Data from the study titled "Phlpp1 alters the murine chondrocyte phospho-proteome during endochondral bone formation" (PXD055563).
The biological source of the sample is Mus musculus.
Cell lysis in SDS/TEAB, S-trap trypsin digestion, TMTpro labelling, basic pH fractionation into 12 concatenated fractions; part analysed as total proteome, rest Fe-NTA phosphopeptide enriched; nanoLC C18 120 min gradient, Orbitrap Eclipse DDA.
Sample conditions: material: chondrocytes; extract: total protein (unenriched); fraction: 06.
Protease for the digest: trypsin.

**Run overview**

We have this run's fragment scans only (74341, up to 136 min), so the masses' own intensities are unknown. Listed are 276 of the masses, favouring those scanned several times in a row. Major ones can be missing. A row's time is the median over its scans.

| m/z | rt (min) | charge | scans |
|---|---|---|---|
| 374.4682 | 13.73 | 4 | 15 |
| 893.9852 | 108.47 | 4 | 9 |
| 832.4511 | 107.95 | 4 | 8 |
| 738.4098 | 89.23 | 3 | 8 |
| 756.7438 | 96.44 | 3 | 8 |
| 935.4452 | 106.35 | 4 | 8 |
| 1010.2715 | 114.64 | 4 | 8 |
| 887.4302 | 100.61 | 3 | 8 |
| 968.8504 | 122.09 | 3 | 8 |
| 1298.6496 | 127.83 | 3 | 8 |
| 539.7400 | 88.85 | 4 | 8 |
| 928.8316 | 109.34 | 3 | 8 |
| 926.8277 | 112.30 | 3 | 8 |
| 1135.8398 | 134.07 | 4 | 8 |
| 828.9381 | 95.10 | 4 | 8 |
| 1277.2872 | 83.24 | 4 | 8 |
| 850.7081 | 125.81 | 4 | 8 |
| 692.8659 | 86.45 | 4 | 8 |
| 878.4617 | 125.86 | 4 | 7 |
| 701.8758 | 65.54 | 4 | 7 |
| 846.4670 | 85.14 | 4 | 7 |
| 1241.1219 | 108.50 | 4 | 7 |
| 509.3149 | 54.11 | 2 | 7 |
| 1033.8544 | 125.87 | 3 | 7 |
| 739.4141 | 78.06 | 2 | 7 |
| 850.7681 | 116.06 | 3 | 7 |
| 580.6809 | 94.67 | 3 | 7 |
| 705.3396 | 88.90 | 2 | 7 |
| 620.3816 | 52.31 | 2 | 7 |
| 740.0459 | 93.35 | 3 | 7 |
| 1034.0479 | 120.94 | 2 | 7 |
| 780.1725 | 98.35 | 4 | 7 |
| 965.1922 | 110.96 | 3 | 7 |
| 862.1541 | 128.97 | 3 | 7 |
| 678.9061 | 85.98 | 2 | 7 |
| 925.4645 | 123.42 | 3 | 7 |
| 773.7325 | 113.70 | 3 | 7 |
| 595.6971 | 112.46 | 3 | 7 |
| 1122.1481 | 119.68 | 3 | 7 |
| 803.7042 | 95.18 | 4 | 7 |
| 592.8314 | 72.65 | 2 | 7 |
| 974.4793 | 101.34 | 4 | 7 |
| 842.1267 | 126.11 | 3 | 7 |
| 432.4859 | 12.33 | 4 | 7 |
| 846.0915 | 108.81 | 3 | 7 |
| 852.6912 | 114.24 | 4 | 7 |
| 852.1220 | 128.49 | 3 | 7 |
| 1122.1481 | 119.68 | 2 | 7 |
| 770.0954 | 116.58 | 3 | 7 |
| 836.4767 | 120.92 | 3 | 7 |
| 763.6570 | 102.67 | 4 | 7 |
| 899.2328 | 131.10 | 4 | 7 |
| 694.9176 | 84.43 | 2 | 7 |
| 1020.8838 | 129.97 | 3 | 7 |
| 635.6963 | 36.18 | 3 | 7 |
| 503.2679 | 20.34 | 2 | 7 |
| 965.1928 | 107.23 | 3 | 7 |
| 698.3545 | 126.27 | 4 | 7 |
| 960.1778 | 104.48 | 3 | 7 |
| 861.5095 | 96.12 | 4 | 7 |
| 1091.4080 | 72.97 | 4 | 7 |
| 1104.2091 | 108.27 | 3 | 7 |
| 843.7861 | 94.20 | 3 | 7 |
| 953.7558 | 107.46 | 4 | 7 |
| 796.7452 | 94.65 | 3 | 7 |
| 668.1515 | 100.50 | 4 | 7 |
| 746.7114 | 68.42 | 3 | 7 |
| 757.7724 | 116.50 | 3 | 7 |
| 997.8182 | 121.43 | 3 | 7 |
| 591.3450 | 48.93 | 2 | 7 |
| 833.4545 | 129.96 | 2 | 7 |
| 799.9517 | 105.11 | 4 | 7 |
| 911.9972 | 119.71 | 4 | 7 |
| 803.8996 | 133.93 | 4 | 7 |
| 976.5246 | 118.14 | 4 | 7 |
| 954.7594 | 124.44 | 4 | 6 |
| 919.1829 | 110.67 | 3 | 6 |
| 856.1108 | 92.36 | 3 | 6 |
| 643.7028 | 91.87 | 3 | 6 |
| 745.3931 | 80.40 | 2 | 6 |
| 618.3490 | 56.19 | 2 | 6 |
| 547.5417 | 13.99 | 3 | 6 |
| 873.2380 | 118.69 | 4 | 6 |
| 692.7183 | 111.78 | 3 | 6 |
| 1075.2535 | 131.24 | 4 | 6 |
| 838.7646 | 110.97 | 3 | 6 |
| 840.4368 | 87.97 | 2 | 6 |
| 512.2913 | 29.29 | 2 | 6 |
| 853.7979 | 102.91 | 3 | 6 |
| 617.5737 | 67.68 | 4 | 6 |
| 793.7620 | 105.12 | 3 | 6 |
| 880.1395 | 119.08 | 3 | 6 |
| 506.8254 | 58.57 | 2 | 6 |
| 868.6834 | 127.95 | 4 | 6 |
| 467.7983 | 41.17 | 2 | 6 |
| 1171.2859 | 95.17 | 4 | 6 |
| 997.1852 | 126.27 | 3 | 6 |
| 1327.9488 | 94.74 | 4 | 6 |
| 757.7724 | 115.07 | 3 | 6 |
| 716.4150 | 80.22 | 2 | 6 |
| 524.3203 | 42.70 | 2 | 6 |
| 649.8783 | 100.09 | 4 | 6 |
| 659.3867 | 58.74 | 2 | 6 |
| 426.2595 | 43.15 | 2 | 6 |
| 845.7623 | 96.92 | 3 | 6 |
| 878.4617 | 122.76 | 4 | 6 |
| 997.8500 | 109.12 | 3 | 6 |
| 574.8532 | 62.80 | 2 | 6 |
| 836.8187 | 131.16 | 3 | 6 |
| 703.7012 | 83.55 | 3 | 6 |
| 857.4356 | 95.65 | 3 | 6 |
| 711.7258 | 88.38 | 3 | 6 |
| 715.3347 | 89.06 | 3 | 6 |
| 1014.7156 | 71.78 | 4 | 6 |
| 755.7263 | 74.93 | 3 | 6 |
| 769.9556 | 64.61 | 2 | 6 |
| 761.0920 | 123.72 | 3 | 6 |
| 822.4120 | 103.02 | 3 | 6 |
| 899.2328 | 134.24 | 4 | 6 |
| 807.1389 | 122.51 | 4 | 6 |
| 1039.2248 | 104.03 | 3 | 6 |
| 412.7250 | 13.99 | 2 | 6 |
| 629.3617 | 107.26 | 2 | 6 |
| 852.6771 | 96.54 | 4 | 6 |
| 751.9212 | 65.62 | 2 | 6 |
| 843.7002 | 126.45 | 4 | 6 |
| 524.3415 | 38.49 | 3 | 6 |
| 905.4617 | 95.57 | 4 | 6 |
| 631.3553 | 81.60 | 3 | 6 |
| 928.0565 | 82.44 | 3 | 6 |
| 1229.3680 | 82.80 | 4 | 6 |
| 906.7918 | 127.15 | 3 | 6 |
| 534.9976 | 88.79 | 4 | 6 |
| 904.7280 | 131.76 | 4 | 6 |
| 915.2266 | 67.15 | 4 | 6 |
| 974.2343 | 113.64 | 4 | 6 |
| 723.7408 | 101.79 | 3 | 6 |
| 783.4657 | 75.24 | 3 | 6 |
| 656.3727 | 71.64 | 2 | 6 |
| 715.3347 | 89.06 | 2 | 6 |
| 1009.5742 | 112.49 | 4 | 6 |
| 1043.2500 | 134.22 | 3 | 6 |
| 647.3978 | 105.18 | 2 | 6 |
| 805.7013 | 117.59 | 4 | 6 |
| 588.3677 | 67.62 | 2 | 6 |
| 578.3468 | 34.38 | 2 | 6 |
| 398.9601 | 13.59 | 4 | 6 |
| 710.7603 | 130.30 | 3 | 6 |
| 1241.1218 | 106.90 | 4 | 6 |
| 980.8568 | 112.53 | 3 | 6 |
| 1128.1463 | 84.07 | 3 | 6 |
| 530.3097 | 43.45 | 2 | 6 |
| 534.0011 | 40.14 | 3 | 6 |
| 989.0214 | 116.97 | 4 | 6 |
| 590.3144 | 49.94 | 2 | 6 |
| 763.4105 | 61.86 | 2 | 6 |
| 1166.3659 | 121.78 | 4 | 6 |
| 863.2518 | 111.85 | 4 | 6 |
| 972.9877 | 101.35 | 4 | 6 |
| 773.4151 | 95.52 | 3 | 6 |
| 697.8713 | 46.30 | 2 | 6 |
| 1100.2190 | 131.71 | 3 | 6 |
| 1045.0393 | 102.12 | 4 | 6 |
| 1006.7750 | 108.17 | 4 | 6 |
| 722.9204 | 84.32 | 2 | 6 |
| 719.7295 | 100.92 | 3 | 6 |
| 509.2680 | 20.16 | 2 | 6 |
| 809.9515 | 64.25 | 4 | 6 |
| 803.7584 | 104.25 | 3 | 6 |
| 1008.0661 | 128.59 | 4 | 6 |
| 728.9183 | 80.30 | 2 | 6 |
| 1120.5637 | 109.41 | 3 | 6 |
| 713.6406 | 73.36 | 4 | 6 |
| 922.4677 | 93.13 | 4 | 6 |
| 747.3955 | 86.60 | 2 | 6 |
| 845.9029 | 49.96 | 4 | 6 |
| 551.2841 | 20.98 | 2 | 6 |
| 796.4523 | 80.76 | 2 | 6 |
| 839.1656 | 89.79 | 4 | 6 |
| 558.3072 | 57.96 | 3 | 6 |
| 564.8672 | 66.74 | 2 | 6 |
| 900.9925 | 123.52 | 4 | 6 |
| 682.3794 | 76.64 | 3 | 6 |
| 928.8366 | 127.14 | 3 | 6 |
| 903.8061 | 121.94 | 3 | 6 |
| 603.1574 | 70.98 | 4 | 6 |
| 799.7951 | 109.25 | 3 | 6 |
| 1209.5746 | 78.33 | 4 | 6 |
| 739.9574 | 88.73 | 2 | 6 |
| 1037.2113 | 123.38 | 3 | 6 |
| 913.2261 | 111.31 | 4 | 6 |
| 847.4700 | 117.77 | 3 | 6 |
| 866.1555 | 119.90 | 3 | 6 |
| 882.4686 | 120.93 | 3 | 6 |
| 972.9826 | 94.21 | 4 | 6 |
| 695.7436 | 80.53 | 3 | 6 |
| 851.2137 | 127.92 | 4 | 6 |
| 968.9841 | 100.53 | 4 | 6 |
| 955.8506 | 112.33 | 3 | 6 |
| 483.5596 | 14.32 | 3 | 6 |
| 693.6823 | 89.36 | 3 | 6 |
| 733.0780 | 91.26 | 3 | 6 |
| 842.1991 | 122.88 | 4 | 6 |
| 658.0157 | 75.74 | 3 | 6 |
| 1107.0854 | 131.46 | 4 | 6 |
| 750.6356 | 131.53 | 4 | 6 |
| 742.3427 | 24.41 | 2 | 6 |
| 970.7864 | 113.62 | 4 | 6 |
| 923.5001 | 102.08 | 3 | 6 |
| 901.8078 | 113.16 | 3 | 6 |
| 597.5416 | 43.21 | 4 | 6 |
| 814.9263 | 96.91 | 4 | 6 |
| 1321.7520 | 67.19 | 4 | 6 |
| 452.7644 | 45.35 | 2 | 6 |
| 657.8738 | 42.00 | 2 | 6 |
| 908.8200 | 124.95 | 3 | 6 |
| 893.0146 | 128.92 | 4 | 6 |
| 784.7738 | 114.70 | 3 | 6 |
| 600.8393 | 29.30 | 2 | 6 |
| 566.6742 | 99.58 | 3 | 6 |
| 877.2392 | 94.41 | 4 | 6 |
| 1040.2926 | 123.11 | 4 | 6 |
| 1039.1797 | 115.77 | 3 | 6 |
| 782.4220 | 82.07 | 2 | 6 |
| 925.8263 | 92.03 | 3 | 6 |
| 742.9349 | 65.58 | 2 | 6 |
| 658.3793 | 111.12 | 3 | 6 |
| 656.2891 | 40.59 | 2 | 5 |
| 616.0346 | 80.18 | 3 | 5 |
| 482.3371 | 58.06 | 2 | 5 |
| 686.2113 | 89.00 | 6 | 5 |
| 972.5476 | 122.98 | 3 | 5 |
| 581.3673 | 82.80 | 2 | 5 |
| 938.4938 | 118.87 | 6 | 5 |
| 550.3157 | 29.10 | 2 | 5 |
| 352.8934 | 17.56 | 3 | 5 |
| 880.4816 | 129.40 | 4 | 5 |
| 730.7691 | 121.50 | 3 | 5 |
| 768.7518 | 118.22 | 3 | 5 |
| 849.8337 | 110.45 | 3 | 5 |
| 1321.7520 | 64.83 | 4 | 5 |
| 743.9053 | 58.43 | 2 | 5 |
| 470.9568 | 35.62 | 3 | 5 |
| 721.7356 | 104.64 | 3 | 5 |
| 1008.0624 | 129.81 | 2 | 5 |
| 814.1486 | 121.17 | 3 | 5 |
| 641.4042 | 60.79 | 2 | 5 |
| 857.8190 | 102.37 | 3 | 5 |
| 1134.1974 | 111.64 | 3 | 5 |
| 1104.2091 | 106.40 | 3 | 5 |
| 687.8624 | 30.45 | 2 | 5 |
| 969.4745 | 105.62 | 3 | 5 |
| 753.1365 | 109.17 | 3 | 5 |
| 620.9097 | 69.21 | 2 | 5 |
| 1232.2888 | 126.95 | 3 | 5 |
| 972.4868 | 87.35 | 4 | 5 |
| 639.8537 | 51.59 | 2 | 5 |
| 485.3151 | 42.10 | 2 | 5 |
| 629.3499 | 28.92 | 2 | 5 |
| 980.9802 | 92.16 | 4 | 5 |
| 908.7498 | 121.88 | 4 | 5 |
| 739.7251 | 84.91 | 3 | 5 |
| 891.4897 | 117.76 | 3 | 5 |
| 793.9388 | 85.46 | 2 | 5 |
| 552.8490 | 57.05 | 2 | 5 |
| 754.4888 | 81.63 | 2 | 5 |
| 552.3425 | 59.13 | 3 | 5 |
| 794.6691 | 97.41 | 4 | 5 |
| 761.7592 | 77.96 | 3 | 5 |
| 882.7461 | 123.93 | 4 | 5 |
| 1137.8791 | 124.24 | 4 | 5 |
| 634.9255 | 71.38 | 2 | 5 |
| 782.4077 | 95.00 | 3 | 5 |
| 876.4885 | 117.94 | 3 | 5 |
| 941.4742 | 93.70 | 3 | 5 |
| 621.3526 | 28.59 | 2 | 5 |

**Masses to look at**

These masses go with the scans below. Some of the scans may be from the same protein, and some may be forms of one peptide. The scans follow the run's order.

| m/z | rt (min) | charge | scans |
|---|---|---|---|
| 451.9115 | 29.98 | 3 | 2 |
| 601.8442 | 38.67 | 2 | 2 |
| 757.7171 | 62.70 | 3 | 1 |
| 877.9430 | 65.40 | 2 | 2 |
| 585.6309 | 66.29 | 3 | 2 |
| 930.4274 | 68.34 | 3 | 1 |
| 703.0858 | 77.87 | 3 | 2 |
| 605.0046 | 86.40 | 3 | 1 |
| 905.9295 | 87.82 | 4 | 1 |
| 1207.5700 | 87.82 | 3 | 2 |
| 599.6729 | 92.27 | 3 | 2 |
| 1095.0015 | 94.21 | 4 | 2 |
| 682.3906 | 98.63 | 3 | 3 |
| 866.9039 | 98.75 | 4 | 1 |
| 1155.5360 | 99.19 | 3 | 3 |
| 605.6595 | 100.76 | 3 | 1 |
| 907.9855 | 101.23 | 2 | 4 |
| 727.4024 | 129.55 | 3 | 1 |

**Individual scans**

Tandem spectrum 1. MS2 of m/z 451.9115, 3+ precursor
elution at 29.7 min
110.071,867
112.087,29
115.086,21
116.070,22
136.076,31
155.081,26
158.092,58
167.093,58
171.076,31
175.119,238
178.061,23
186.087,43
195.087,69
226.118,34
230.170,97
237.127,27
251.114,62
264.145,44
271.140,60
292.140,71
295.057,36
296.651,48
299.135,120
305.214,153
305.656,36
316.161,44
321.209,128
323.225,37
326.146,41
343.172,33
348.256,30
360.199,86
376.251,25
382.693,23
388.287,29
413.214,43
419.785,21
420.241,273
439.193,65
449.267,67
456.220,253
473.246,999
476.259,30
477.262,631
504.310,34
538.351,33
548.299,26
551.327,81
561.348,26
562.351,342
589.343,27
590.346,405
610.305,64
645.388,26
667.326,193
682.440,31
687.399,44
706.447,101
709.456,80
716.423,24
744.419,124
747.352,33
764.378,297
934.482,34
First choice: [TMTpro]-DGLPGHP[Oxidation]GQR (prob. 90%)
Source protein: Collagen alpha-1(XI) chain (Col11a1, Q61245) (or a close relative)
Peaks accounted for: y1+ = 175.119, y3+ = 360.199, y4+ = 473.246, y4++ = 237.127, y5+ = 610.305, y5++ = 305.656, y6+ = 667.326, y7+ = 764.378, y7++ = 382.693, y9+ = 934.482, b1+ = 420.241, b2+ = 477.262, b3+ = 590.346, b4+ = 687.399, b5+ = 744.419, y1-NH3+ = 158.092, y3-NH3+ = 343.172, y4-NH3+ = 456.220, y7-NH3+ = 747.352, a2+ = 449.267, a3+ = 562.351, a5+ = 716.423, int. PG = 155.081, int. GH-CO = 167.093, int. P[Oxidation]G = 171.076, int. GQ = 186.087, int. GH = 195.087, int. HP[Oxidation] = 251.114, int. PGH = 292.140, int. P[Oxidation]GQ = 299.135, immonium H = 110.071, immonium R-NH3 = 112.087, intact tag = 305.214

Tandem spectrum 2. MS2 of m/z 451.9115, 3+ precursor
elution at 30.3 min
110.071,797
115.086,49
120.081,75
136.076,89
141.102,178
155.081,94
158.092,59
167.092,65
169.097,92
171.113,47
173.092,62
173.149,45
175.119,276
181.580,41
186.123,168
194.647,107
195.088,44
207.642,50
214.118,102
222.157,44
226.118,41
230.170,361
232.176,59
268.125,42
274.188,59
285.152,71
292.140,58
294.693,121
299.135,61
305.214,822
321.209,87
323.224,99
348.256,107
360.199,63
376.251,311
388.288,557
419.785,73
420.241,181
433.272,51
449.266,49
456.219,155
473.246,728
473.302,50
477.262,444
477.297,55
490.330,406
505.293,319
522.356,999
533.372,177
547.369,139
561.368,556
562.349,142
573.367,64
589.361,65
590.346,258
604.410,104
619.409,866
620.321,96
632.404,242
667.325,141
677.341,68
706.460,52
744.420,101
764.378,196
The same precursor as scan 1. The peaks in common include that scan's b2+, b3+, b5+, y1+, y3+, y4+, y6+ and y7+.
First choice: [TMTpro]-DGLPGHP[Oxidation]GQR (prob. 90%)
Source protein: Collagen alpha-1(XI) chain (Col11a1, Q61245) (or a close relative)
Peaks accounted for: y1+ = 175.119, y3+ = 360.199, y4+ = 473.246, y6+ = 667.325, y7+ = 764.378, b1+ = 420.241, b2+ = 477.262, b3+ = 590.346, b5+ = 744.420, y1-NH3+ = 158.092, y4-NH3+ = 456.219, a2+ = 449.266, a3+ = 562.349, int. PGH = 292.140, int. P[Oxidation]GQ = 299.135, immonium H = 110.071, intact tag = 305.214

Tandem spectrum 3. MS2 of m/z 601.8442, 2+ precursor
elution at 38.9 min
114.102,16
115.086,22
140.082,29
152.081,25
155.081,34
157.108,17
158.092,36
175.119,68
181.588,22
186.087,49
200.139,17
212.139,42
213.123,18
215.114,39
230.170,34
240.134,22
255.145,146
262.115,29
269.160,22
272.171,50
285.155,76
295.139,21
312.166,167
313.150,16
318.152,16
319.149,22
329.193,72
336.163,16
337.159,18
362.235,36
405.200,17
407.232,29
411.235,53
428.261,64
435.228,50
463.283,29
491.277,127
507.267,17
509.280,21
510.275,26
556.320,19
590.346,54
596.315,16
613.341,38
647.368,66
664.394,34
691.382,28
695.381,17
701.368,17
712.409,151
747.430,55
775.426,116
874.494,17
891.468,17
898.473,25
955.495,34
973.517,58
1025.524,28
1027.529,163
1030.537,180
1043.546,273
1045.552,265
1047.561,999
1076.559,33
First choice: [TMTpro]-GEVGQVGPR (prob. 99%)
Source protein: Collagen alpha-1(XI) chain (Col11a1, Q61245)
Peaks accounted for: y1+ = 175.119, y2+ = 272.171, y3+ = 329.193, y4+ = 428.261, y5+ = 556.320, y6+ = 613.341, y7+ = 712.409, b1+ = 362.235, b2+ = 491.277, b3+ = 590.346, b4+ = 647.368, b5+ = 775.426, b6+ = 874.494, y1-H2O+ = 157.108, y1-NH3+ = 158.092, y2-NH3+ = 255.145, y3-NH3+ = 312.166, y4-NH3+ = 411.235, y6-NH3+ = 596.315, y7-NH3+ = 695.381, a2+ = 463.283, a5+ = 747.430, int. VGQ = 285.155

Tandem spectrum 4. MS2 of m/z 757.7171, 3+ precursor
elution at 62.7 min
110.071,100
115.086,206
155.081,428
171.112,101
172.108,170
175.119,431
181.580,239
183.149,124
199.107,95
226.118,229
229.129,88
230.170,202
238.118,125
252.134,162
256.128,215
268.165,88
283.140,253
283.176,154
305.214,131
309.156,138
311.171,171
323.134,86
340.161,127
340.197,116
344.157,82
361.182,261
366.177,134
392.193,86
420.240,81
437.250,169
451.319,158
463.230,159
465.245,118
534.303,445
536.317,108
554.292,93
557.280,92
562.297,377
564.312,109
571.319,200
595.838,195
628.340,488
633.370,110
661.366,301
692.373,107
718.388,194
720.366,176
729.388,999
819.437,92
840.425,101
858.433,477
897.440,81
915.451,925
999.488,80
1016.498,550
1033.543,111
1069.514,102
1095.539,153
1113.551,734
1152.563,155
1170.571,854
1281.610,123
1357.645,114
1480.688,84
First choice: TGPPGPGGVVGPQGPTGETGPIGER (prob. 99%)
Source protein: Collagen alpha-1(XI) chain (Col11a1, Q61245)
Peaks accounted for: y1+ = 175.119, y3+ = 361.182, y5+ = 571.319, y6+ = 628.340, y7+ = 729.388, y8+ = 858.433, y9+ = 915.451, y10+ = 1016.498, y11+ = 1113.551, y11++ = 557.280, y12+ = 1170.571, b3+ = 256.128, b9+ = 720.366, b10+ = 819.437, y3-NH3+ = 344.157, y5-NH3+ = 554.292, y8-H2O+ = 840.425, y9-H2O+ = 897.440, y11-H2O+ = 1095.539, y12-H2O+ = 1152.563, y13-NH3+ = 1281.610, b3-H2O+ = 238.118, b5-H2O+ = 392.193, a9+ = 692.373, int. GP = 155.081, int. IG = 171.112, int. PT = 199.107, int. PQ = 226.118, int. GPP = 252.134, int. GPI = 268.165, int. GPQ = 283.140, int. GPPG = 309.156, int. PGGV = 311.171, int. GPQG = 340.161, int. PGPGG = 366.177, int. PPGPGG = 463.230, int. PGPGGV = 465.245

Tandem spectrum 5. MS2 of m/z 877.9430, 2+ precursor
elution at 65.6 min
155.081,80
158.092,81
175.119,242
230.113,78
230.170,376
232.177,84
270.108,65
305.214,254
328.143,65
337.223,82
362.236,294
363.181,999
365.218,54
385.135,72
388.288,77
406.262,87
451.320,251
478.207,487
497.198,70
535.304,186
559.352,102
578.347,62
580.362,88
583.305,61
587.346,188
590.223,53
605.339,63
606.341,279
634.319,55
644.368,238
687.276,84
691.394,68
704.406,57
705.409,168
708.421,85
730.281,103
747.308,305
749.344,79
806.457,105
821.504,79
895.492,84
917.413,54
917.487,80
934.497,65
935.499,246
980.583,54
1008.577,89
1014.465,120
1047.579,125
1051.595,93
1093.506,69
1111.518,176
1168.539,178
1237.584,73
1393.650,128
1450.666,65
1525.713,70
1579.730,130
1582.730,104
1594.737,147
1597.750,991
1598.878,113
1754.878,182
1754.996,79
First choice: [TMTpro]-GPQGPPGLPGDDGMR (prob. 99%)
Source protein: Collagen alpha-1(XI) chain (Col11a1, Q61245)
Peaks accounted for: y1+ = 175.119, y3+ = 363.181, y4+ = 478.207, y7+ = 747.308, y9+ = 917.413, y10+ = 1014.465, y11+ = 1111.518, y12+ = 1168.539, y14+ = 1393.650, b1+ = 362.236, b3+ = 587.346, b4+ = 644.368, b7+ = 895.492, b8+ = 1008.577, y1-NH3+ = 158.092, y7-NH3+ = 730.281, y11-H2O+ = 1093.506, a3+ = 559.352, a8+ = 980.583, prec+ = 1754.878, int. GP = 155.081, int. PGD = 270.108, int. PPGL = 365.218, int. PGDD = 385.135, intact tag = 305.214

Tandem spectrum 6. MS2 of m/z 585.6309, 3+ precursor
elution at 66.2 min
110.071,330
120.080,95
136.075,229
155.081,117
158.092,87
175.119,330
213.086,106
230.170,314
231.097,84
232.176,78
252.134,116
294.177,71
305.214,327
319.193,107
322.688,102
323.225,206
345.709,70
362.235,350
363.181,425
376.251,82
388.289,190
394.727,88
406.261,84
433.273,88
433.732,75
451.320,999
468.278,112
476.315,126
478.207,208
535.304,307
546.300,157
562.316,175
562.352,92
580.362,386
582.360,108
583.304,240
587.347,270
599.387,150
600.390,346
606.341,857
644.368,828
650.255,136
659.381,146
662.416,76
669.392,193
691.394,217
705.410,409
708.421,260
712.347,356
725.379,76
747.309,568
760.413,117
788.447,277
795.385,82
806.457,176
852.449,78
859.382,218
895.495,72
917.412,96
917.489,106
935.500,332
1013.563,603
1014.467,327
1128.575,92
Same neutral mass as scan 5, in a different charge state. Shared peaks include scan 5's b4+, b7+, y1+, y3+, y4+, y7+, y9+ and y10+.
First choice: [TMTpro]-GPQGPPGLPGDDGMR (prob. 99%)
Source protein: Collagen alpha-1(XI) chain (Col11a1, Q61245)
Peaks accounted for: y1+ = 175.119, y3+ = 363.181, y4+ = 478.207, y6+ = 650.255, y7+ = 747.309, y9+ = 917.412, y10+ = 1014.467, b1+ = 362.235, b3+ = 587.347, b4+ = 644.368, b7+ = 895.495, y1-NH3+ = 158.092, y4-NH3++ = 231.097, int. GPP = 252.134, intact tag = 305.214
Another precursor seems to contribute: [TMTpro]-TEAVTEIQEK[TMTpro] (3+), giving y1+ = 451.320, b2+ = 535.304, y2+ = 580.362, b3+ = 606.341, b4+ = 705.410, y3+ = 708.421, b5+ = 806.457, b6+ = 935.500

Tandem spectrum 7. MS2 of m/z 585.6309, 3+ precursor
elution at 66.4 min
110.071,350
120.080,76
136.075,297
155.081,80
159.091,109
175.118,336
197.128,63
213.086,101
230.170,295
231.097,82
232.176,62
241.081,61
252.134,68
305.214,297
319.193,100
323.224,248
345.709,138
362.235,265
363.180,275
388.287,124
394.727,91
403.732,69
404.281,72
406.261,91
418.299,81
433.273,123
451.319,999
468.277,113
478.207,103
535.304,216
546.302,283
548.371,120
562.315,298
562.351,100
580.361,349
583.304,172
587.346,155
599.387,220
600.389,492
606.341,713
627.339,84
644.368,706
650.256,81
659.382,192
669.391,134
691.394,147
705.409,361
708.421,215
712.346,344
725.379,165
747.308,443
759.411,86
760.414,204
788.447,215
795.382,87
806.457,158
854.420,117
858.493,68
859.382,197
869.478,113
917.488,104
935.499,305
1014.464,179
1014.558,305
The same precursor as scan 6 and at about the same time. The peaks in common include that scan's b3+, b4+, y1+, y3+, y4+, y6+, y7+ and y10+.
First choice: [TMTpro]-GPQGPPGLPGDDGMR (prob. 99%)
Source protein: Collagen alpha-1(XI) chain (Col11a1, Q61245)
Peaks accounted for: y1+ = 175.118, y3+ = 363.180, y4+ = 478.207, y6+ = 650.256, y7+ = 747.308, y10+ = 1014.464, b1+ = 362.235, b3+ = 587.346, b4+ = 644.368, y4-NH3++ = 231.097, b4-NH3+ = 627.339, int. GPP = 252.134, intact tag = 305.214
Another precursor seems to contribute: [TMTpro]-TEAVTEIQEK[TMTpro] (3+), giving y1+ = 451.319, b2+ = 535.304, y2+ = 580.361, b3+ = 606.341, b4+ = 705.409, y3+ = 708.421, b5+ = 806.457, b6+ = 935.499

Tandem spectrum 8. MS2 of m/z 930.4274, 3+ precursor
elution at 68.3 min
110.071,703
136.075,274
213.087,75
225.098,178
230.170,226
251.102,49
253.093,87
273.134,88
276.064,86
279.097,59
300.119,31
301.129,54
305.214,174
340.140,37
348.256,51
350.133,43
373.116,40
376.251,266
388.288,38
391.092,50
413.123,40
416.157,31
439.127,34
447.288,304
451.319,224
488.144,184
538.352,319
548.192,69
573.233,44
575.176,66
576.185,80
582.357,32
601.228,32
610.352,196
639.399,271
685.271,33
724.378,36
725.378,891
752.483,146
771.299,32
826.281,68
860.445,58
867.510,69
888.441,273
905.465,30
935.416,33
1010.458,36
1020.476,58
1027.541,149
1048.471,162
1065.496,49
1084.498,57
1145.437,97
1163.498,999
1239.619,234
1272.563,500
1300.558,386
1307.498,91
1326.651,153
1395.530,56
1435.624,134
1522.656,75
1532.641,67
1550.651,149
First choice: [TMTpro]-AAYDYC[Carbamidomethyl]DHYSPDC[Carbamidomethyl]DLTSK[TMTpro] (prob. 99%)
Source protein: Collagen alpha-1(XI) chain (Col11a1, Q61245)
Peaks accounted for: y1+ = 451.319, y2+ = 538.352, y3+ = 639.399, y4+ = 752.483, y5+ = 867.510, y6+ = 1027.541, y8+ = 1239.619, y9+ = 1326.651, b1+ = 376.251, b2+ = 447.288, b3+ = 610.352, b4+ = 725.378, b5+ = 888.441, b6+ = 1048.471, b7+ = 1163.498, b8+ = 1300.558, b10+ = 1550.651, b10-H2O+ = 1532.641, a1+ = 348.256, a3+ = 582.357, a5+ = 860.445, a6+ = 1020.476, a8+ = 1272.563, a10+ = 1522.656, int. PD = 213.087, int. DH-CO = 225.098, int. YS = 251.102, int. DH = 253.093, int. HY-CO = 273.134, int. C[Carbamidomethyl]D = 276.064, int. YD = 279.097, int. SPD = 300.119, int. HY = 301.129, int. AYD = 350.133, int. PDC[Carbamidomethyl] = 373.116, int. DC[Carbamidomethyl]D = 391.092, int. C[Carbamidomethyl]DH = 413.123, int. DHY = 416.157, int. DYC[Carbamidomethyl] = 439.127, int. PDC[Carbamidomethyl]D = 488.144, int. YC[Carbamidomethyl]DH = 576.185, int. PDC[Carbamidomethyl]DL = 601.228, immonium H = 110.071, immonium Y = 136.075, intact tag = 305.214

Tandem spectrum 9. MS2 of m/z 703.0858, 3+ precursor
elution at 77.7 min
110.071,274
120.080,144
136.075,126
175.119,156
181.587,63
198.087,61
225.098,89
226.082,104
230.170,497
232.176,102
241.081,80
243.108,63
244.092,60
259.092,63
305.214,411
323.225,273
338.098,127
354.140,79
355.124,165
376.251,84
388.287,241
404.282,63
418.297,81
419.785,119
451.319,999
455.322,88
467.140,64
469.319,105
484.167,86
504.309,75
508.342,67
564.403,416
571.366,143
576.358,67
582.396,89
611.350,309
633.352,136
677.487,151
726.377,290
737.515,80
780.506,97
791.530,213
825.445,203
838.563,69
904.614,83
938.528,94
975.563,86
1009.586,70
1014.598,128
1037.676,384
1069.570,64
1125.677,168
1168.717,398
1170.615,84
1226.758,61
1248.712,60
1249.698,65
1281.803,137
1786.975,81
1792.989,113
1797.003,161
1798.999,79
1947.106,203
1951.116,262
First choice: [TMTpro]-K[TMTpro]TVTMIVDC[Carbamidomethyl]K[TMTpro] (prob. 99%)
Source protein: Collagen alpha-1(XI) chain (Col11a1, Q61245)
Peaks accounted for: y1+ = 451.319, y2+ = 611.350, y3+ = 726.377, y4+ = 825.445, y5+ = 938.528, y6+ = 1069.570, y7+ = 1170.615, b1+ = 737.515, b2+ = 838.563, b2++ = 419.785, b3++ = 469.319, b5-H2O++ = 576.358, intact tag = 305.214

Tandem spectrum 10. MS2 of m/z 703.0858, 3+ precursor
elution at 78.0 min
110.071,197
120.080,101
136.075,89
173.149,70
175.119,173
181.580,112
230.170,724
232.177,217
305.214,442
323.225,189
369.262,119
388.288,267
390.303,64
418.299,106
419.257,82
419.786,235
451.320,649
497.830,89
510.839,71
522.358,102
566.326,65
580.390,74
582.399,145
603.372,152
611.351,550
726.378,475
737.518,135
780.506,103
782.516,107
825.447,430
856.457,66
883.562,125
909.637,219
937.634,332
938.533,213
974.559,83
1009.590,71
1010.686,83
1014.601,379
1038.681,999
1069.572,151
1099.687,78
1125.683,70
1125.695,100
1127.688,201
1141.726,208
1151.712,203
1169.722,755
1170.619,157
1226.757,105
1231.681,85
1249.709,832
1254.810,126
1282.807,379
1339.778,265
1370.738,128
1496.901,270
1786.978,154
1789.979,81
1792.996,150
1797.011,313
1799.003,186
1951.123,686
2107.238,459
Same precursor as scan 9 and at about the same time. Recurring here: that scan's b2++, y1+, y2+, y3+, y4+, y5+, y6+ and y7+.
First choice: [TMTpro]-K[TMTpro]TVTMIVDC[Carbamidomethyl]K[TMTpro] (prob. 99%)
Source protein: Collagen alpha-1(XI) chain (Col11a1, Q61245)
Peaks accounted for: y1+ = 451.320, y2+ = 611.351, y3+ = 726.378, y4+ = 825.447, y5+ = 938.533, y6+ = 1069.572, y7+ = 1170.619, y9+ = 1370.738, b1+ = 737.518, b1++ = 369.262, b2++ = 419.786, b3+ = 937.634, b4+ = 1038.681, b5+ = 1169.722, b6+ = 1282.807, b8+ = 1496.901, b4-H2O++ = 510.839, b5-H2O+ = 1151.712, a3+ = 909.637, a4+ = 1010.686, a5+ = 1141.726, a6+ = 1254.810, prec+ = 2107.238, intact tag = 305.214

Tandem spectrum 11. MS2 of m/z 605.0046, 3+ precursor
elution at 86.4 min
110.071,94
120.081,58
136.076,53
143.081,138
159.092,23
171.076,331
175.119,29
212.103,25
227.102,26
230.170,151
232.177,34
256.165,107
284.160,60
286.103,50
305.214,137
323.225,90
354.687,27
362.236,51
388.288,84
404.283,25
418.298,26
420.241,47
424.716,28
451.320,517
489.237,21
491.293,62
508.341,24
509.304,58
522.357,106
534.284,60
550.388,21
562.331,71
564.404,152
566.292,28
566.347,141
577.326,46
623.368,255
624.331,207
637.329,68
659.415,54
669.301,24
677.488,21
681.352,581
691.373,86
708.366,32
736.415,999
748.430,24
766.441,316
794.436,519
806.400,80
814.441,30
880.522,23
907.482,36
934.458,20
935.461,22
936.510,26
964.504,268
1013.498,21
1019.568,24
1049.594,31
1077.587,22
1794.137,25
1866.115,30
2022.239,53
First choice: [TMTpro]-GFDGLP[Oxidation]GLP[Oxidation]GDK[TMTpro] (prob. 90%)
Source protein: Collagen alpha-1(XI) chain (Col11a1, Q61245)
Peaks accounted for: y1+ = 451.320, y2+ = 566.347, y3+ = 623.368, y4+ = 736.415, y7+ = 1019.568, b1+ = 362.236, b2+ = 509.304, b3+ = 624.331, b4+ = 681.352, b5+ = 794.436, b6+ = 907.482, b7+ = 964.504, b8+ = 1077.587, b2-H2O+ = 491.293, a5+ = 766.441, a7+ = 936.510, a8+ = 1049.594, int. P[Oxidation]G-CO = 143.081, int. P[Oxidation]G = 171.076, int. GLP[Oxidation] = 284.160, int. P[Oxidation]GD = 286.103, immonium F = 120.081, intact tag = 305.214

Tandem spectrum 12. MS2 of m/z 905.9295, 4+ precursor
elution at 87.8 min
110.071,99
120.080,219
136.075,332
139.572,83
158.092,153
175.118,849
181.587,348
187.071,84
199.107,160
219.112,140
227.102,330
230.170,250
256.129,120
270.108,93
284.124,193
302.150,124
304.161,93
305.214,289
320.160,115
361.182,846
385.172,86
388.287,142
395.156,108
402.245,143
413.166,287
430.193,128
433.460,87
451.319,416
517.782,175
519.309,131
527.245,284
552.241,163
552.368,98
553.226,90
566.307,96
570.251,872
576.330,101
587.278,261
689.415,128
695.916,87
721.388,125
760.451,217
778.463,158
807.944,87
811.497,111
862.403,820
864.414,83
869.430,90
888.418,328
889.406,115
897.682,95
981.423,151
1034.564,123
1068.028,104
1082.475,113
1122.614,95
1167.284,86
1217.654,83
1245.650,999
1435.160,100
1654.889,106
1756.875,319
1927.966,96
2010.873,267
First choice: [TMTpro]-RVSGSNEPNPVEEGFTEEYLTGEDYDVQR (prob. 90%)
Source protein: Collagen alpha-1(XI) chain (Col11a1, Q61245)
Peaks accounted for: y1+ = 175.118, y3+ = 402.245, y8+ = 981.423, y9+ = 1082.475, b7++ = 517.782, b8++ = 566.307, b9+ = 1245.650, b11++ = 721.388, b14+ = 1756.875, y1-NH3+ = 158.092, a9+ = 1217.654, immonium F = 120.080, immonium Y = 136.075, intact tag = 305.214

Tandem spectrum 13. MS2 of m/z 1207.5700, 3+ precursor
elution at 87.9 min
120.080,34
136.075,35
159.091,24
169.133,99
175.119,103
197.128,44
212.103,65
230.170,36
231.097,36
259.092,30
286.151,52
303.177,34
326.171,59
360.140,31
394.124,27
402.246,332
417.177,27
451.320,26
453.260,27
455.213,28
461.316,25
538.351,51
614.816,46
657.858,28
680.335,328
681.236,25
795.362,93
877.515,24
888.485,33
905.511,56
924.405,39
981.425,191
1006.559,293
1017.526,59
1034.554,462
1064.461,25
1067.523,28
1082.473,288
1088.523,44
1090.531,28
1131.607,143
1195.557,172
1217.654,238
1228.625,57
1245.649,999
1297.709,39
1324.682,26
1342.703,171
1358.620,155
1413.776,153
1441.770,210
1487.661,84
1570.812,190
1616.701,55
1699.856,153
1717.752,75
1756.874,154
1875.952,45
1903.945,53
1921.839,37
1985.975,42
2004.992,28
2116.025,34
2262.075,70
Same neutral mass as scan 12, in a different charge state and at about the same time. Recurring here: scan 12's b9+, b14+, y1+, y3+, y8+ and y9+.
First choice: [TMTpro]-RVSGSNEPNPVEEGFTEEYLTGEDYDVQR (prob. 99%)
Source protein: Collagen alpha-1(XI) chain (Col11a1, Q61245)
Peaks accounted for: y1+ = 175.119, y2+ = 303.177, y3+ = 402.246, y5+ = 680.335, y6+ = 795.362, y7+ = 924.405, y8+ = 981.425, y9+ = 1082.473, y10+ = 1195.557, y11+ = 1358.620, y12+ = 1487.661, y13+ = 1616.701, y14+ = 1717.752, y16+ = 1921.839, b1+ = 461.316, b6+ = 905.511, b6++ = 453.260, b7+ = 1034.554, b8+ = 1131.607, b9+ = 1245.649, b10+ = 1342.703, b11+ = 1441.770, b12+ = 1570.812, b13+ = 1699.856, b14+ = 1756.874, b15+ = 1903.945, b16+ = 2004.992, b17++ = 1067.523, y2-NH3+ = 286.151, y9-H2O+ = 1064.461, b6-NH3+ = 888.485, b7-NH3+ = 1017.526, b9-NH3+ = 1228.625, b9-NH3++ = 614.816, b10-H2O+ = 1324.682, b17-H2O+ = 2116.025, a6+ = 877.515, a7+ = 1006.559, a9+ = 1217.654, a11+ = 1413.776, a15+ = 1875.952, int. PV-CO = 169.133, int. PV = 197.128, int. PN = 212.103, int. TE = 231.097, int. EE = 259.092, int. PVE = 326.171, int. TEE = 360.140, int. DYD = 394.124, int. PVEE = 455.213, immonium F = 120.080, immonium Y = 136.075

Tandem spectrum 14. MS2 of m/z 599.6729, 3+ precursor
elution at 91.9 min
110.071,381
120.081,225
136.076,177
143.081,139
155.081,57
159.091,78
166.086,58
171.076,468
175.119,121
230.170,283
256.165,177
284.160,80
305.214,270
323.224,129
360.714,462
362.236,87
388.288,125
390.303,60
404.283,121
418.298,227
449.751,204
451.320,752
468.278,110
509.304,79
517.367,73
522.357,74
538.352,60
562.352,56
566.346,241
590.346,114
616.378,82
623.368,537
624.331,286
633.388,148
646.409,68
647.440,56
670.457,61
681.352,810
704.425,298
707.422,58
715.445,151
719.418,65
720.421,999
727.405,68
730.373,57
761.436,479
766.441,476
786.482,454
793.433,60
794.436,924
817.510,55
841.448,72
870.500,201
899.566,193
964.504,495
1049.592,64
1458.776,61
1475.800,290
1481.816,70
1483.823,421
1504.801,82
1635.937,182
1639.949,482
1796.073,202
Relative to scan 11, this peptide measures about 16.00 Da lighter. The peaks in common include scan 11's b2+, b3+, b4+, b5+, b7+, y1+, y2+ and y3+. Moved by the same mass: that scan's y4+ to 720.421.
First choice: [TMTpro]-GFDGLP[Oxidation]GLPGDK[TMTpro] (prob. 75%)
Source protein: Collagen alpha-1(XI) chain (Col11a1, Q61245), if the peptide is right
Peaks accounted for: y1+ = 451.320, y2+ = 566.346, y3+ = 623.368, y4+ = 720.421, y4++ = 360.714, b1+ = 362.236, b2+ = 509.304, b3+ = 624.331, b4+ = 681.352, b5+ = 794.436, b7+ = 964.504, a5+ = 766.441, int. P[Oxidation]G-CO = 143.081, int. PG = 155.081, int. P[Oxidation]G = 171.076, int. GLP[Oxidation] = 284.160, immonium F = 120.081, intact tag = 305.214

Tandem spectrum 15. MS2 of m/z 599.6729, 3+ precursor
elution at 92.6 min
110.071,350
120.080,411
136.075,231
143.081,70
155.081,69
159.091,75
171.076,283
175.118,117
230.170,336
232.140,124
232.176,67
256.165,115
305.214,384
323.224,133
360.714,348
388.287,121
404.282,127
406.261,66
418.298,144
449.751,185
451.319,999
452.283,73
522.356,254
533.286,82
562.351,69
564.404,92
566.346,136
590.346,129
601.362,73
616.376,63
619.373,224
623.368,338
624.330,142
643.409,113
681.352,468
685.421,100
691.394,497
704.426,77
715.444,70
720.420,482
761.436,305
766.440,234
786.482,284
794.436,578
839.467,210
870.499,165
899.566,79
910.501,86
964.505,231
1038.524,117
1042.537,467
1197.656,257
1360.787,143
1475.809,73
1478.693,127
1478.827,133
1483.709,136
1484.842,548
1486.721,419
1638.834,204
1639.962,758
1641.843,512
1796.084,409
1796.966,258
Relative to scan 11, this peptide measures about 16.00 Da lighter. Shared peaks include that scan's b3+, b4+, b5+, b7+, y1+, y2+ and y3+. Moved by the same mass: scan 11's y4+ to 720.420.
First choice: [TMTpro]-GFDGLP[Oxidation]GLPGDK[TMTpro] (prob. 70%)
Source protein: Collagen alpha-1(XI) chain (Col11a1, Q61245), if the peptide is right
Peaks accounted for: y1+ = 451.319, y2+ = 566.346, y3+ = 623.368, y4+ = 720.420, y4++ = 360.714, b3+ = 624.330, b4+ = 681.352, b5+ = 794.436, b7+ = 964.505, a5+ = 766.440, immonium F = 120.080, intact tag = 305.214

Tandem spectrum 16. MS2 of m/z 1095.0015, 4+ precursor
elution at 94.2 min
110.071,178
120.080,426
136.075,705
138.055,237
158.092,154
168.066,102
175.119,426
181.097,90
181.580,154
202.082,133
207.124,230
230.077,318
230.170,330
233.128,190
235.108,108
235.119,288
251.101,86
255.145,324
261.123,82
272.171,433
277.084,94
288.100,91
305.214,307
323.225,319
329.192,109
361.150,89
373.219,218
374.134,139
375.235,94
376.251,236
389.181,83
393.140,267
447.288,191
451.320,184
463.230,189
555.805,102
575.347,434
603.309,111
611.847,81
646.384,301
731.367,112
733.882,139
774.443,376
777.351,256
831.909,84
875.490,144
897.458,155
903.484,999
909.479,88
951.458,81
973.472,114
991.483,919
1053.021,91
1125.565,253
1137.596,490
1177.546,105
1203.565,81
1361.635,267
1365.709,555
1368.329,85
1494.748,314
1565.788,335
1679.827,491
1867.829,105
First choice: [TMTpro]-AAQAQEPHIDEANIVDDFQDYNYGTM[Oxidation]EPYQTETPR (prob. 99%)
Source protein: a variant or close relative of Collagen alpha-1(XI) chain (Col11a1, Q61245)
Peaks accounted for: y1+ = 175.119, y2+ = 272.171, y3+ = 373.219, y5+ = 603.309, y6+ = 731.367, y8+ = 991.483, b1+ = 376.251, b2+ = 447.288, b3+ = 575.347, b4+ = 646.384, b5+ = 774.443, b6+ = 903.484, b8+ = 1137.596, b10+ = 1365.709, b11+ = 1494.748, b12+ = 1565.788, b13+ = 1679.827, y1-NH3+ = 158.092, y2-NH3+ = 255.145, y8-H2O+ = 973.472, y10-CH4SO+ = 1203.565, y12-CH4SO+ = 1361.635, b13-NH3++ = 831.909, a6+ = 875.490, int. PH-CO = 207.124, int. PY-CO = 233.128, int. PH = 235.119, int. PY = 261.123, int. M[Oxidation]E = 277.084, int. PYQ = 389.181, int. DYN = 393.140, int. PHID = 463.230, immonium H = 110.071, immonium F = 120.080, immonium Y = 136.075, intact tag = 305.214

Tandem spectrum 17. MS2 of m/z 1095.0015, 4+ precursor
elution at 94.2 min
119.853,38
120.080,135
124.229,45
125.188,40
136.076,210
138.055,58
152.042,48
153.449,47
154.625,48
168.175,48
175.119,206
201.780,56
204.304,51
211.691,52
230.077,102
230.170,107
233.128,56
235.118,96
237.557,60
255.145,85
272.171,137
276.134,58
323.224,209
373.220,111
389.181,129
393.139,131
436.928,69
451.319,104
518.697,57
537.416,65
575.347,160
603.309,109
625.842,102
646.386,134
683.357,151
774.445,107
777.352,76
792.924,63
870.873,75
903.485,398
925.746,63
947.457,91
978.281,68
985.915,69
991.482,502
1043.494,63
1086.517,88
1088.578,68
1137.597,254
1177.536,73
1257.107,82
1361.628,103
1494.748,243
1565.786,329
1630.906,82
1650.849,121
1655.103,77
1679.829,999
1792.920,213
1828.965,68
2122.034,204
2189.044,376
The same precursor as scan 16 and at about the same time. The peaks in common include that scan's b11+, b12+, b13+, y1+, y2+, y3+, y5+ and y8+.
First choice: [TMTpro]-AAQAQEPHIDEANIVDDFQDYNYGTM[Oxidation]EPYQTETPR (prob. 99%)
Source protein: a variant or close relative of Collagen alpha-1(XI) chain (Col11a1, Q61245)
Peaks accounted for: y1+ = 175.119, y2+ = 272.171, y3+ = 373.220, y5+ = 603.309, y8+ = 991.482, b3+ = 575.347, b4+ = 646.386, b5+ = 774.445, b6+ = 903.485, b8+ = 1137.597, b9++ = 625.842, b10++ = 683.357, b11+ = 1494.748, b12+ = 1565.786, b13+ = 1679.829, b14+ = 1792.920, b17+ = 2122.034, y2-NH3+ = 255.145, y12-CH4SO+ = 1361.628, int. PH = 235.118, int. FQ = 276.134, int. PYQ = 389.181, int. DYN = 393.139, immonium F = 120.080, immonium Y = 136.076

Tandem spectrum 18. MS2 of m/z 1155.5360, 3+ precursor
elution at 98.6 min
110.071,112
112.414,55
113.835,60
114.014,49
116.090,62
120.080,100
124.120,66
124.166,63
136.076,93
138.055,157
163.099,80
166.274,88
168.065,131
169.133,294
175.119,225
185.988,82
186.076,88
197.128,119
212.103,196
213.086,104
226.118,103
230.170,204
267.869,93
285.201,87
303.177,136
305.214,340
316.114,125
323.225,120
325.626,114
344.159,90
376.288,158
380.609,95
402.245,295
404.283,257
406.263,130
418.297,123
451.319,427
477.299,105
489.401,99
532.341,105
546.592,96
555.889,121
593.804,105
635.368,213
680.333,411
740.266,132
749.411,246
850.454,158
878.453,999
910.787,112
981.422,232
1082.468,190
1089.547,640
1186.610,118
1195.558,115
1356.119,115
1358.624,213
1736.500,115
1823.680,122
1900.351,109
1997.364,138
Relative to scan 13, this peptide measures about 156.10 Da lighter. Recurring here: that scan's y1+, y2+, y3+, y5+, y8+, y9+, y10+ and y11+. Moved by the same mass: that scan's b6+ to 749.411 (b5+ here), b7+ to 878.453 (b6+ here), b9+ to 1089.547 (b8+ here), b10+ to 1186.610 (b9+ here).
First choice: [TMTpro]-VSGSNEPNPVEEGFTEEYLTGEDYDVQR (prob. 99%)
Source protein: Collagen alpha-1(XI) chain (Col11a1, Q61245)
Peaks accounted for: y1+ = 175.119, y2+ = 303.177, y3+ = 402.245, y5+ = 680.333, y8+ = 981.422, y9+ = 1082.468, y10+ = 1195.558, y11+ = 1358.624, b1+ = 404.283, b4+ = 635.368, b5+ = 749.411, b6+ = 878.453, b8+ = 1089.547, b9+ = 1186.610, a1+ = 376.288, a6+ = 850.454, int. PV-CO = 169.133, int. PV = 197.128, int. PN = 212.103, int. EEG = 316.114, immonium F = 120.080, immonium Y = 136.076, intact tag = 305.214

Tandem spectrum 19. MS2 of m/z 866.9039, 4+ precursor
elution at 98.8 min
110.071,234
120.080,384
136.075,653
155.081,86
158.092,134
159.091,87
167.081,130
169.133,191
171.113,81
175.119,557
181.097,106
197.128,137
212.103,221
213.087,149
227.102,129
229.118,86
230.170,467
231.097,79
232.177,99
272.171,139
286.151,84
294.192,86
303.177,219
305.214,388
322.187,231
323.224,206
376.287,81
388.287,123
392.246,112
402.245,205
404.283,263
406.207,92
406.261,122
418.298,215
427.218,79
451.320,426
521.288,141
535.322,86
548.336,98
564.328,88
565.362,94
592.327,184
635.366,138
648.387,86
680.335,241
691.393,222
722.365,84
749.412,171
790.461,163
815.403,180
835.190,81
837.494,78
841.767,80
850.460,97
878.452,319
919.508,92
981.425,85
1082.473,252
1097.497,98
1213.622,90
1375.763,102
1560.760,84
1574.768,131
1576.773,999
The same neutral mass as scan 18, at another charge and at about the same time. Shared peaks include scan 18's b5+, b6+, y1+, y2+, y3+, y5+, y8+ and y9+.
First choice: [TMTpro]-VSGSNEPNPVEEGFTEEYLTGEDYDVQR (prob. 90%)
Source protein: Collagen alpha-1(XI) chain (Col11a1, Q61245)
Peaks accounted for: y1+ = 175.119, y2+ = 303.177, y3+ = 402.245, y5+ = 680.335, y8+ = 981.425, y9+ = 1082.473, b1+ = 404.283, b3+ = 548.336, b4+ = 635.366, b5+ = 749.412, b6+ = 878.452, y1-NH3+ = 158.092, y2-NH3+ = 286.151, a1+ = 376.287, a6+ = 850.460, immonium F = 120.080, immonium Y = 136.075, intact tag = 305.214

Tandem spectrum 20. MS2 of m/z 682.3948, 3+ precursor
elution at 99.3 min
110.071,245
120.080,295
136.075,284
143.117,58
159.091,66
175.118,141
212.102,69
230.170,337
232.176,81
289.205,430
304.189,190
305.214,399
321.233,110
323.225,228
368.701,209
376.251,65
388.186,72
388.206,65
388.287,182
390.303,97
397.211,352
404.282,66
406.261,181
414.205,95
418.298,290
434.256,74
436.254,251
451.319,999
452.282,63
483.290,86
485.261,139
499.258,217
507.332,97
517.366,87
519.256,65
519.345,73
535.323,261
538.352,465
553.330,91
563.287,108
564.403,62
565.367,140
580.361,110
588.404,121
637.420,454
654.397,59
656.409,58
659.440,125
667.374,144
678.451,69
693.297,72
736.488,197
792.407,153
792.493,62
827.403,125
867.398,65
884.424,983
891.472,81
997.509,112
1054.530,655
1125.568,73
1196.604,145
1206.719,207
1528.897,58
First choice: [TMTpro]-TFNC[Carbamidomethyl]GIGAALVVSK[TMTpro] (prob. 99%)
Source protein: Trifunctional purine biosynthetic protein adenosine-3 (Gart, Q64737)
Peaks accounted for: y1+ = 451.319, y2+ = 538.352, y3+ = 637.420, y4+ = 736.488, b1+ = 406.261, b2+ = 553.330, b3+ = 667.374, b4+ = 827.403, b5+ = 884.424, b6+ = 997.509, b7+ = 1054.530, b8+ = 1125.568, b9+ = 1196.604, b2-H2O+ = 535.323, b5-NH3+ = 867.398, immonium F = 120.080, intact tag = 305.214

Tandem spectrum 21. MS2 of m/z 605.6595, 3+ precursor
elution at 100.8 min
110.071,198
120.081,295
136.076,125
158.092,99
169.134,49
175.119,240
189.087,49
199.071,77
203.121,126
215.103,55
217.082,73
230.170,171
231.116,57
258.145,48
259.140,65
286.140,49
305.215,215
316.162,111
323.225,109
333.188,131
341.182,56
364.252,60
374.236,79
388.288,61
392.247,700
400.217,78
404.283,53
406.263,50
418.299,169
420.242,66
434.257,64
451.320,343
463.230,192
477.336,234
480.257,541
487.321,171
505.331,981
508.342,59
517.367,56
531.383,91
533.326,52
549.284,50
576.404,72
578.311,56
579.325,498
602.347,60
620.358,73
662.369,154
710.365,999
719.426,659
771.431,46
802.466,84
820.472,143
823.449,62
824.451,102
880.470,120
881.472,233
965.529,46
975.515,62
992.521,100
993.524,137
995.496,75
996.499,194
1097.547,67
First choice: [TMTpro]-SIVDTN[Deamidated]GIMVFGTR (prob. 99%)
Source protein: Collagen alpha-1(XI) chain (Col11a1, Q61245)
Peaks accounted for: y1+ = 175.119, y3+ = 333.188, y4+ = 480.257, y5+ = 579.325, y6+ = 710.365, y7+ = 823.449, y8+ = 880.470, y9+ = 995.496, b1+ = 392.247, b2+ = 505.331, b4+ = 719.426, b5+ = 820.472, b7+ = 992.521, y1-NH3+ = 158.092, y2-NH3+ = 259.140, y3-NH3+ = 316.162, y4-NH3+ = 463.230, b2-H2O+ = 487.321, b5-H2O+ = 802.466, a1+ = 364.252, a2+ = 477.336, a3+ = 576.404, int. DT-CO = 189.087, int. DT-H2O = 199.071, int. MV-CO = 203.121, int. VD = 215.103, int. DT = 217.082, int. MV = 231.116, int. N[Deamidated]GI = 286.140, immonium F = 120.081, intact tag = 305.215

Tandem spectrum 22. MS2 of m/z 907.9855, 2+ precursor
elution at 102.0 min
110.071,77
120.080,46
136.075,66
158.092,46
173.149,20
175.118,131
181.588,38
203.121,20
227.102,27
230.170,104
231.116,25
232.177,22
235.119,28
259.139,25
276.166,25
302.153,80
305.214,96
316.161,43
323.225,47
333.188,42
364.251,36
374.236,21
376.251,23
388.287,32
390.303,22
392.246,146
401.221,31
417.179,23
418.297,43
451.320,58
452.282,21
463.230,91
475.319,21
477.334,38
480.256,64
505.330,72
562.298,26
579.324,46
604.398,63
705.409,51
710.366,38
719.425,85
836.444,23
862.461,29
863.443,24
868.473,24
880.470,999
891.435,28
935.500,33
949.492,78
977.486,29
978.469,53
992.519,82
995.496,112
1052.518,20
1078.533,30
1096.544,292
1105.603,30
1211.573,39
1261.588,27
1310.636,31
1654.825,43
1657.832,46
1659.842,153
The same neutral mass as scan 21, in a different charge state. Recurring here: that scan's b7+, y1+, y3+, y4+, y5+, y6+, y8+ and y9+.
First choice: [TMTpro]-SIVDTN[Deamidated]GIMVFGTR (prob. 99%)
Source protein: Collagen alpha-1(XI) chain (Col11a1, Q61245)
Peaks accounted for: y1+ = 175.118, y2+ = 276.166, y3+ = 333.188, y4+ = 480.256, y5+ = 579.324, y6+ = 710.366, y8+ = 880.470, y9+ = 995.496, y10+ = 1096.544, y11+ = 1211.573, y12+ = 1310.636, b1+ = 392.246, b2+ = 505.330, b3+ = 604.398, b4+ = 719.425, b6+ = 935.500, b7+ = 992.519, b8+ = 1105.603, y1-NH3+ = 158.092, y2-NH3+ = 259.139, y3-NH3+ = 316.161, y4-NH3+ = 463.230, y5-NH3+ = 562.298, y8-H2O+ = 862.461, y8-NH3+ = 863.443, y9-H2O+ = 977.486, y9-NH3+ = 978.469, y10-H2O+ = 1078.533, a1+ = 364.251, a2+ = 477.334, int. MV-CO = 203.121, int. MV = 231.116, int. GIM = 302.153, int. GIMV = 401.221, int. N[Deamidated]GIM = 417.179, immonium F = 120.080, intact tag = 305.214

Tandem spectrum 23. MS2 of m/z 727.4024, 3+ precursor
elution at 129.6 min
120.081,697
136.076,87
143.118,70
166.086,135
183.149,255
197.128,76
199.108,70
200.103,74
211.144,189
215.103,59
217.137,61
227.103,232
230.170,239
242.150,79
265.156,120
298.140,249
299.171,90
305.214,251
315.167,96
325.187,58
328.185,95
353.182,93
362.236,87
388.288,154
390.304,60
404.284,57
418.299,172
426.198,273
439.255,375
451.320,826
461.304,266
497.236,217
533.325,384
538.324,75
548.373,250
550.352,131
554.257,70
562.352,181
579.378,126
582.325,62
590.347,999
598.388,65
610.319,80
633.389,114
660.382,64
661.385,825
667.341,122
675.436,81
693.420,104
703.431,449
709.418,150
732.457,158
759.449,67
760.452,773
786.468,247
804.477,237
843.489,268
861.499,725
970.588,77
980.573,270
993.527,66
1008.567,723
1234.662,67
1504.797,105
First choice: [TMTpro]-GVEITGFPEAQALGLQVF (prob. 99%)
Source protein: Trifunctional purine biosynthetic protein adenosine-3 (Gart, Q64737)
Peaks accounted for: y1+ = 166.086, y2+ = 265.156, b1+ = 362.236, b2+ = 461.304, b3+ = 590.347, b4+ = 703.431, b5+ = 804.477, b6+ = 861.499, b7+ = 1008.567, b9+ = 1234.662, b12+ = 1504.797, b5-H2O+ = 786.468, b6-H2O+ = 843.489, a3+ = 562.352, a4+ = 675.436, a7+ = 980.573, int. ALG = 242.150, int. PEA = 298.140, int. GLQ = 299.171, int. PEAQ = 426.198, int. PEAQA = 497.236, int. PEAQAL = 610.319, immonium F = 120.081, intact tag = 305.214

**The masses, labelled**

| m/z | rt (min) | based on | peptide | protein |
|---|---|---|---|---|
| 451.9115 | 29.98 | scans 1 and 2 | [TMTpro]-DGLPGHP[Oxidation]GQR | Col11a1 (or a close relative) |
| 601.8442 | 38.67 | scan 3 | [TMTpro]-GEVGQVGPR | Col11a1 |
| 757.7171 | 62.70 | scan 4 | TGPPGPGGVVGPQGPTGETGPIGER | Col11a1 |
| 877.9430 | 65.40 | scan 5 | [TMTpro]-GPQGPPGLPGDDGMR | Col11a1 |
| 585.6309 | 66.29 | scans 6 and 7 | [TMTpro]-GPQGPPGLPGDDGMR | Col11a1 |
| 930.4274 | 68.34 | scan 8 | [TMTpro]-AAYDYC[Carbamidomethyl]DHYSPDC[Carbamidomethyl]DLTSK[TMTpro] | Col11a1 |
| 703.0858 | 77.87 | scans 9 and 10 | [TMTpro]-K[TMTpro]TVTMIVDC[Carbamidomethyl]K[TMTpro] | Col11a1 |
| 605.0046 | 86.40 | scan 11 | [TMTpro]-GFDGLP[Oxidation]GLP[Oxidation]GDK[TMTpro] | Col11a1 |
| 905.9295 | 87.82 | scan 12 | [TMTpro]-RVSGSNEPNPVEEGFTEEYLTGEDYDVQR | Col11a1 |
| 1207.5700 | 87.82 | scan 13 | [TMTpro]-RVSGSNEPNPVEEGFTEEYLTGEDYDVQR | Col11a1 |
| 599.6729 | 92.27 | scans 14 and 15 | [TMTpro]-GFDGLP[Oxidation]GLPGDK[TMTpro] (uncertain) | Col11a1, if the peptide is right |
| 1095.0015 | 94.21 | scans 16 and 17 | [TMTpro]-AAQAQEPHIDEANIVDDFQDYNYGTM[Oxidation]EPYQTETPR | a variant or close relative of Col11a1 |
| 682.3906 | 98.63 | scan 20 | [TMTpro]-TFNC[Carbamidomethyl]GIGAALVVSK[TMTpro] | Gart |
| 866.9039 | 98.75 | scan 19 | [TMTpro]-VSGSNEPNPVEEGFTEEYLTGEDYDVQR | Col11a1 |
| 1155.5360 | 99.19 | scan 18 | [TMTpro]-VSGSNEPNPVEEGFTEEYLTGEDYDVQR | Col11a1 |
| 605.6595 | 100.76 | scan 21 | [TMTpro]-SIVDTN[Deamidated]GIMVFGTR | Col11a1 |
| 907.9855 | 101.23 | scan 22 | [TMTpro]-SIVDTN[Deamidated]GIMVFGTR | Col11a1 |
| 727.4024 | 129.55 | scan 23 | [TMTpro]-GVEITGFPEAQALGLQVF | Gart |

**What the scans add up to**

- Scans 1, 2, 3, 4, 5, 6, 7, 8, 9, 10, 11, 12, 13, 16, 17, 18, 19, 21 and 22: 11 peptides of Collagen alpha-1(XI) chain (Col11a1, Q61245) or of its close relatives. Scans 14 and 15 may belong here too.
- Scans 20 and 23: 2 peptides of Trifunctional purine biosynthetic protein adenosine-3 (Gart, Q64737). These scans cover residues 351-368 and 730-743 of its 1010 residues.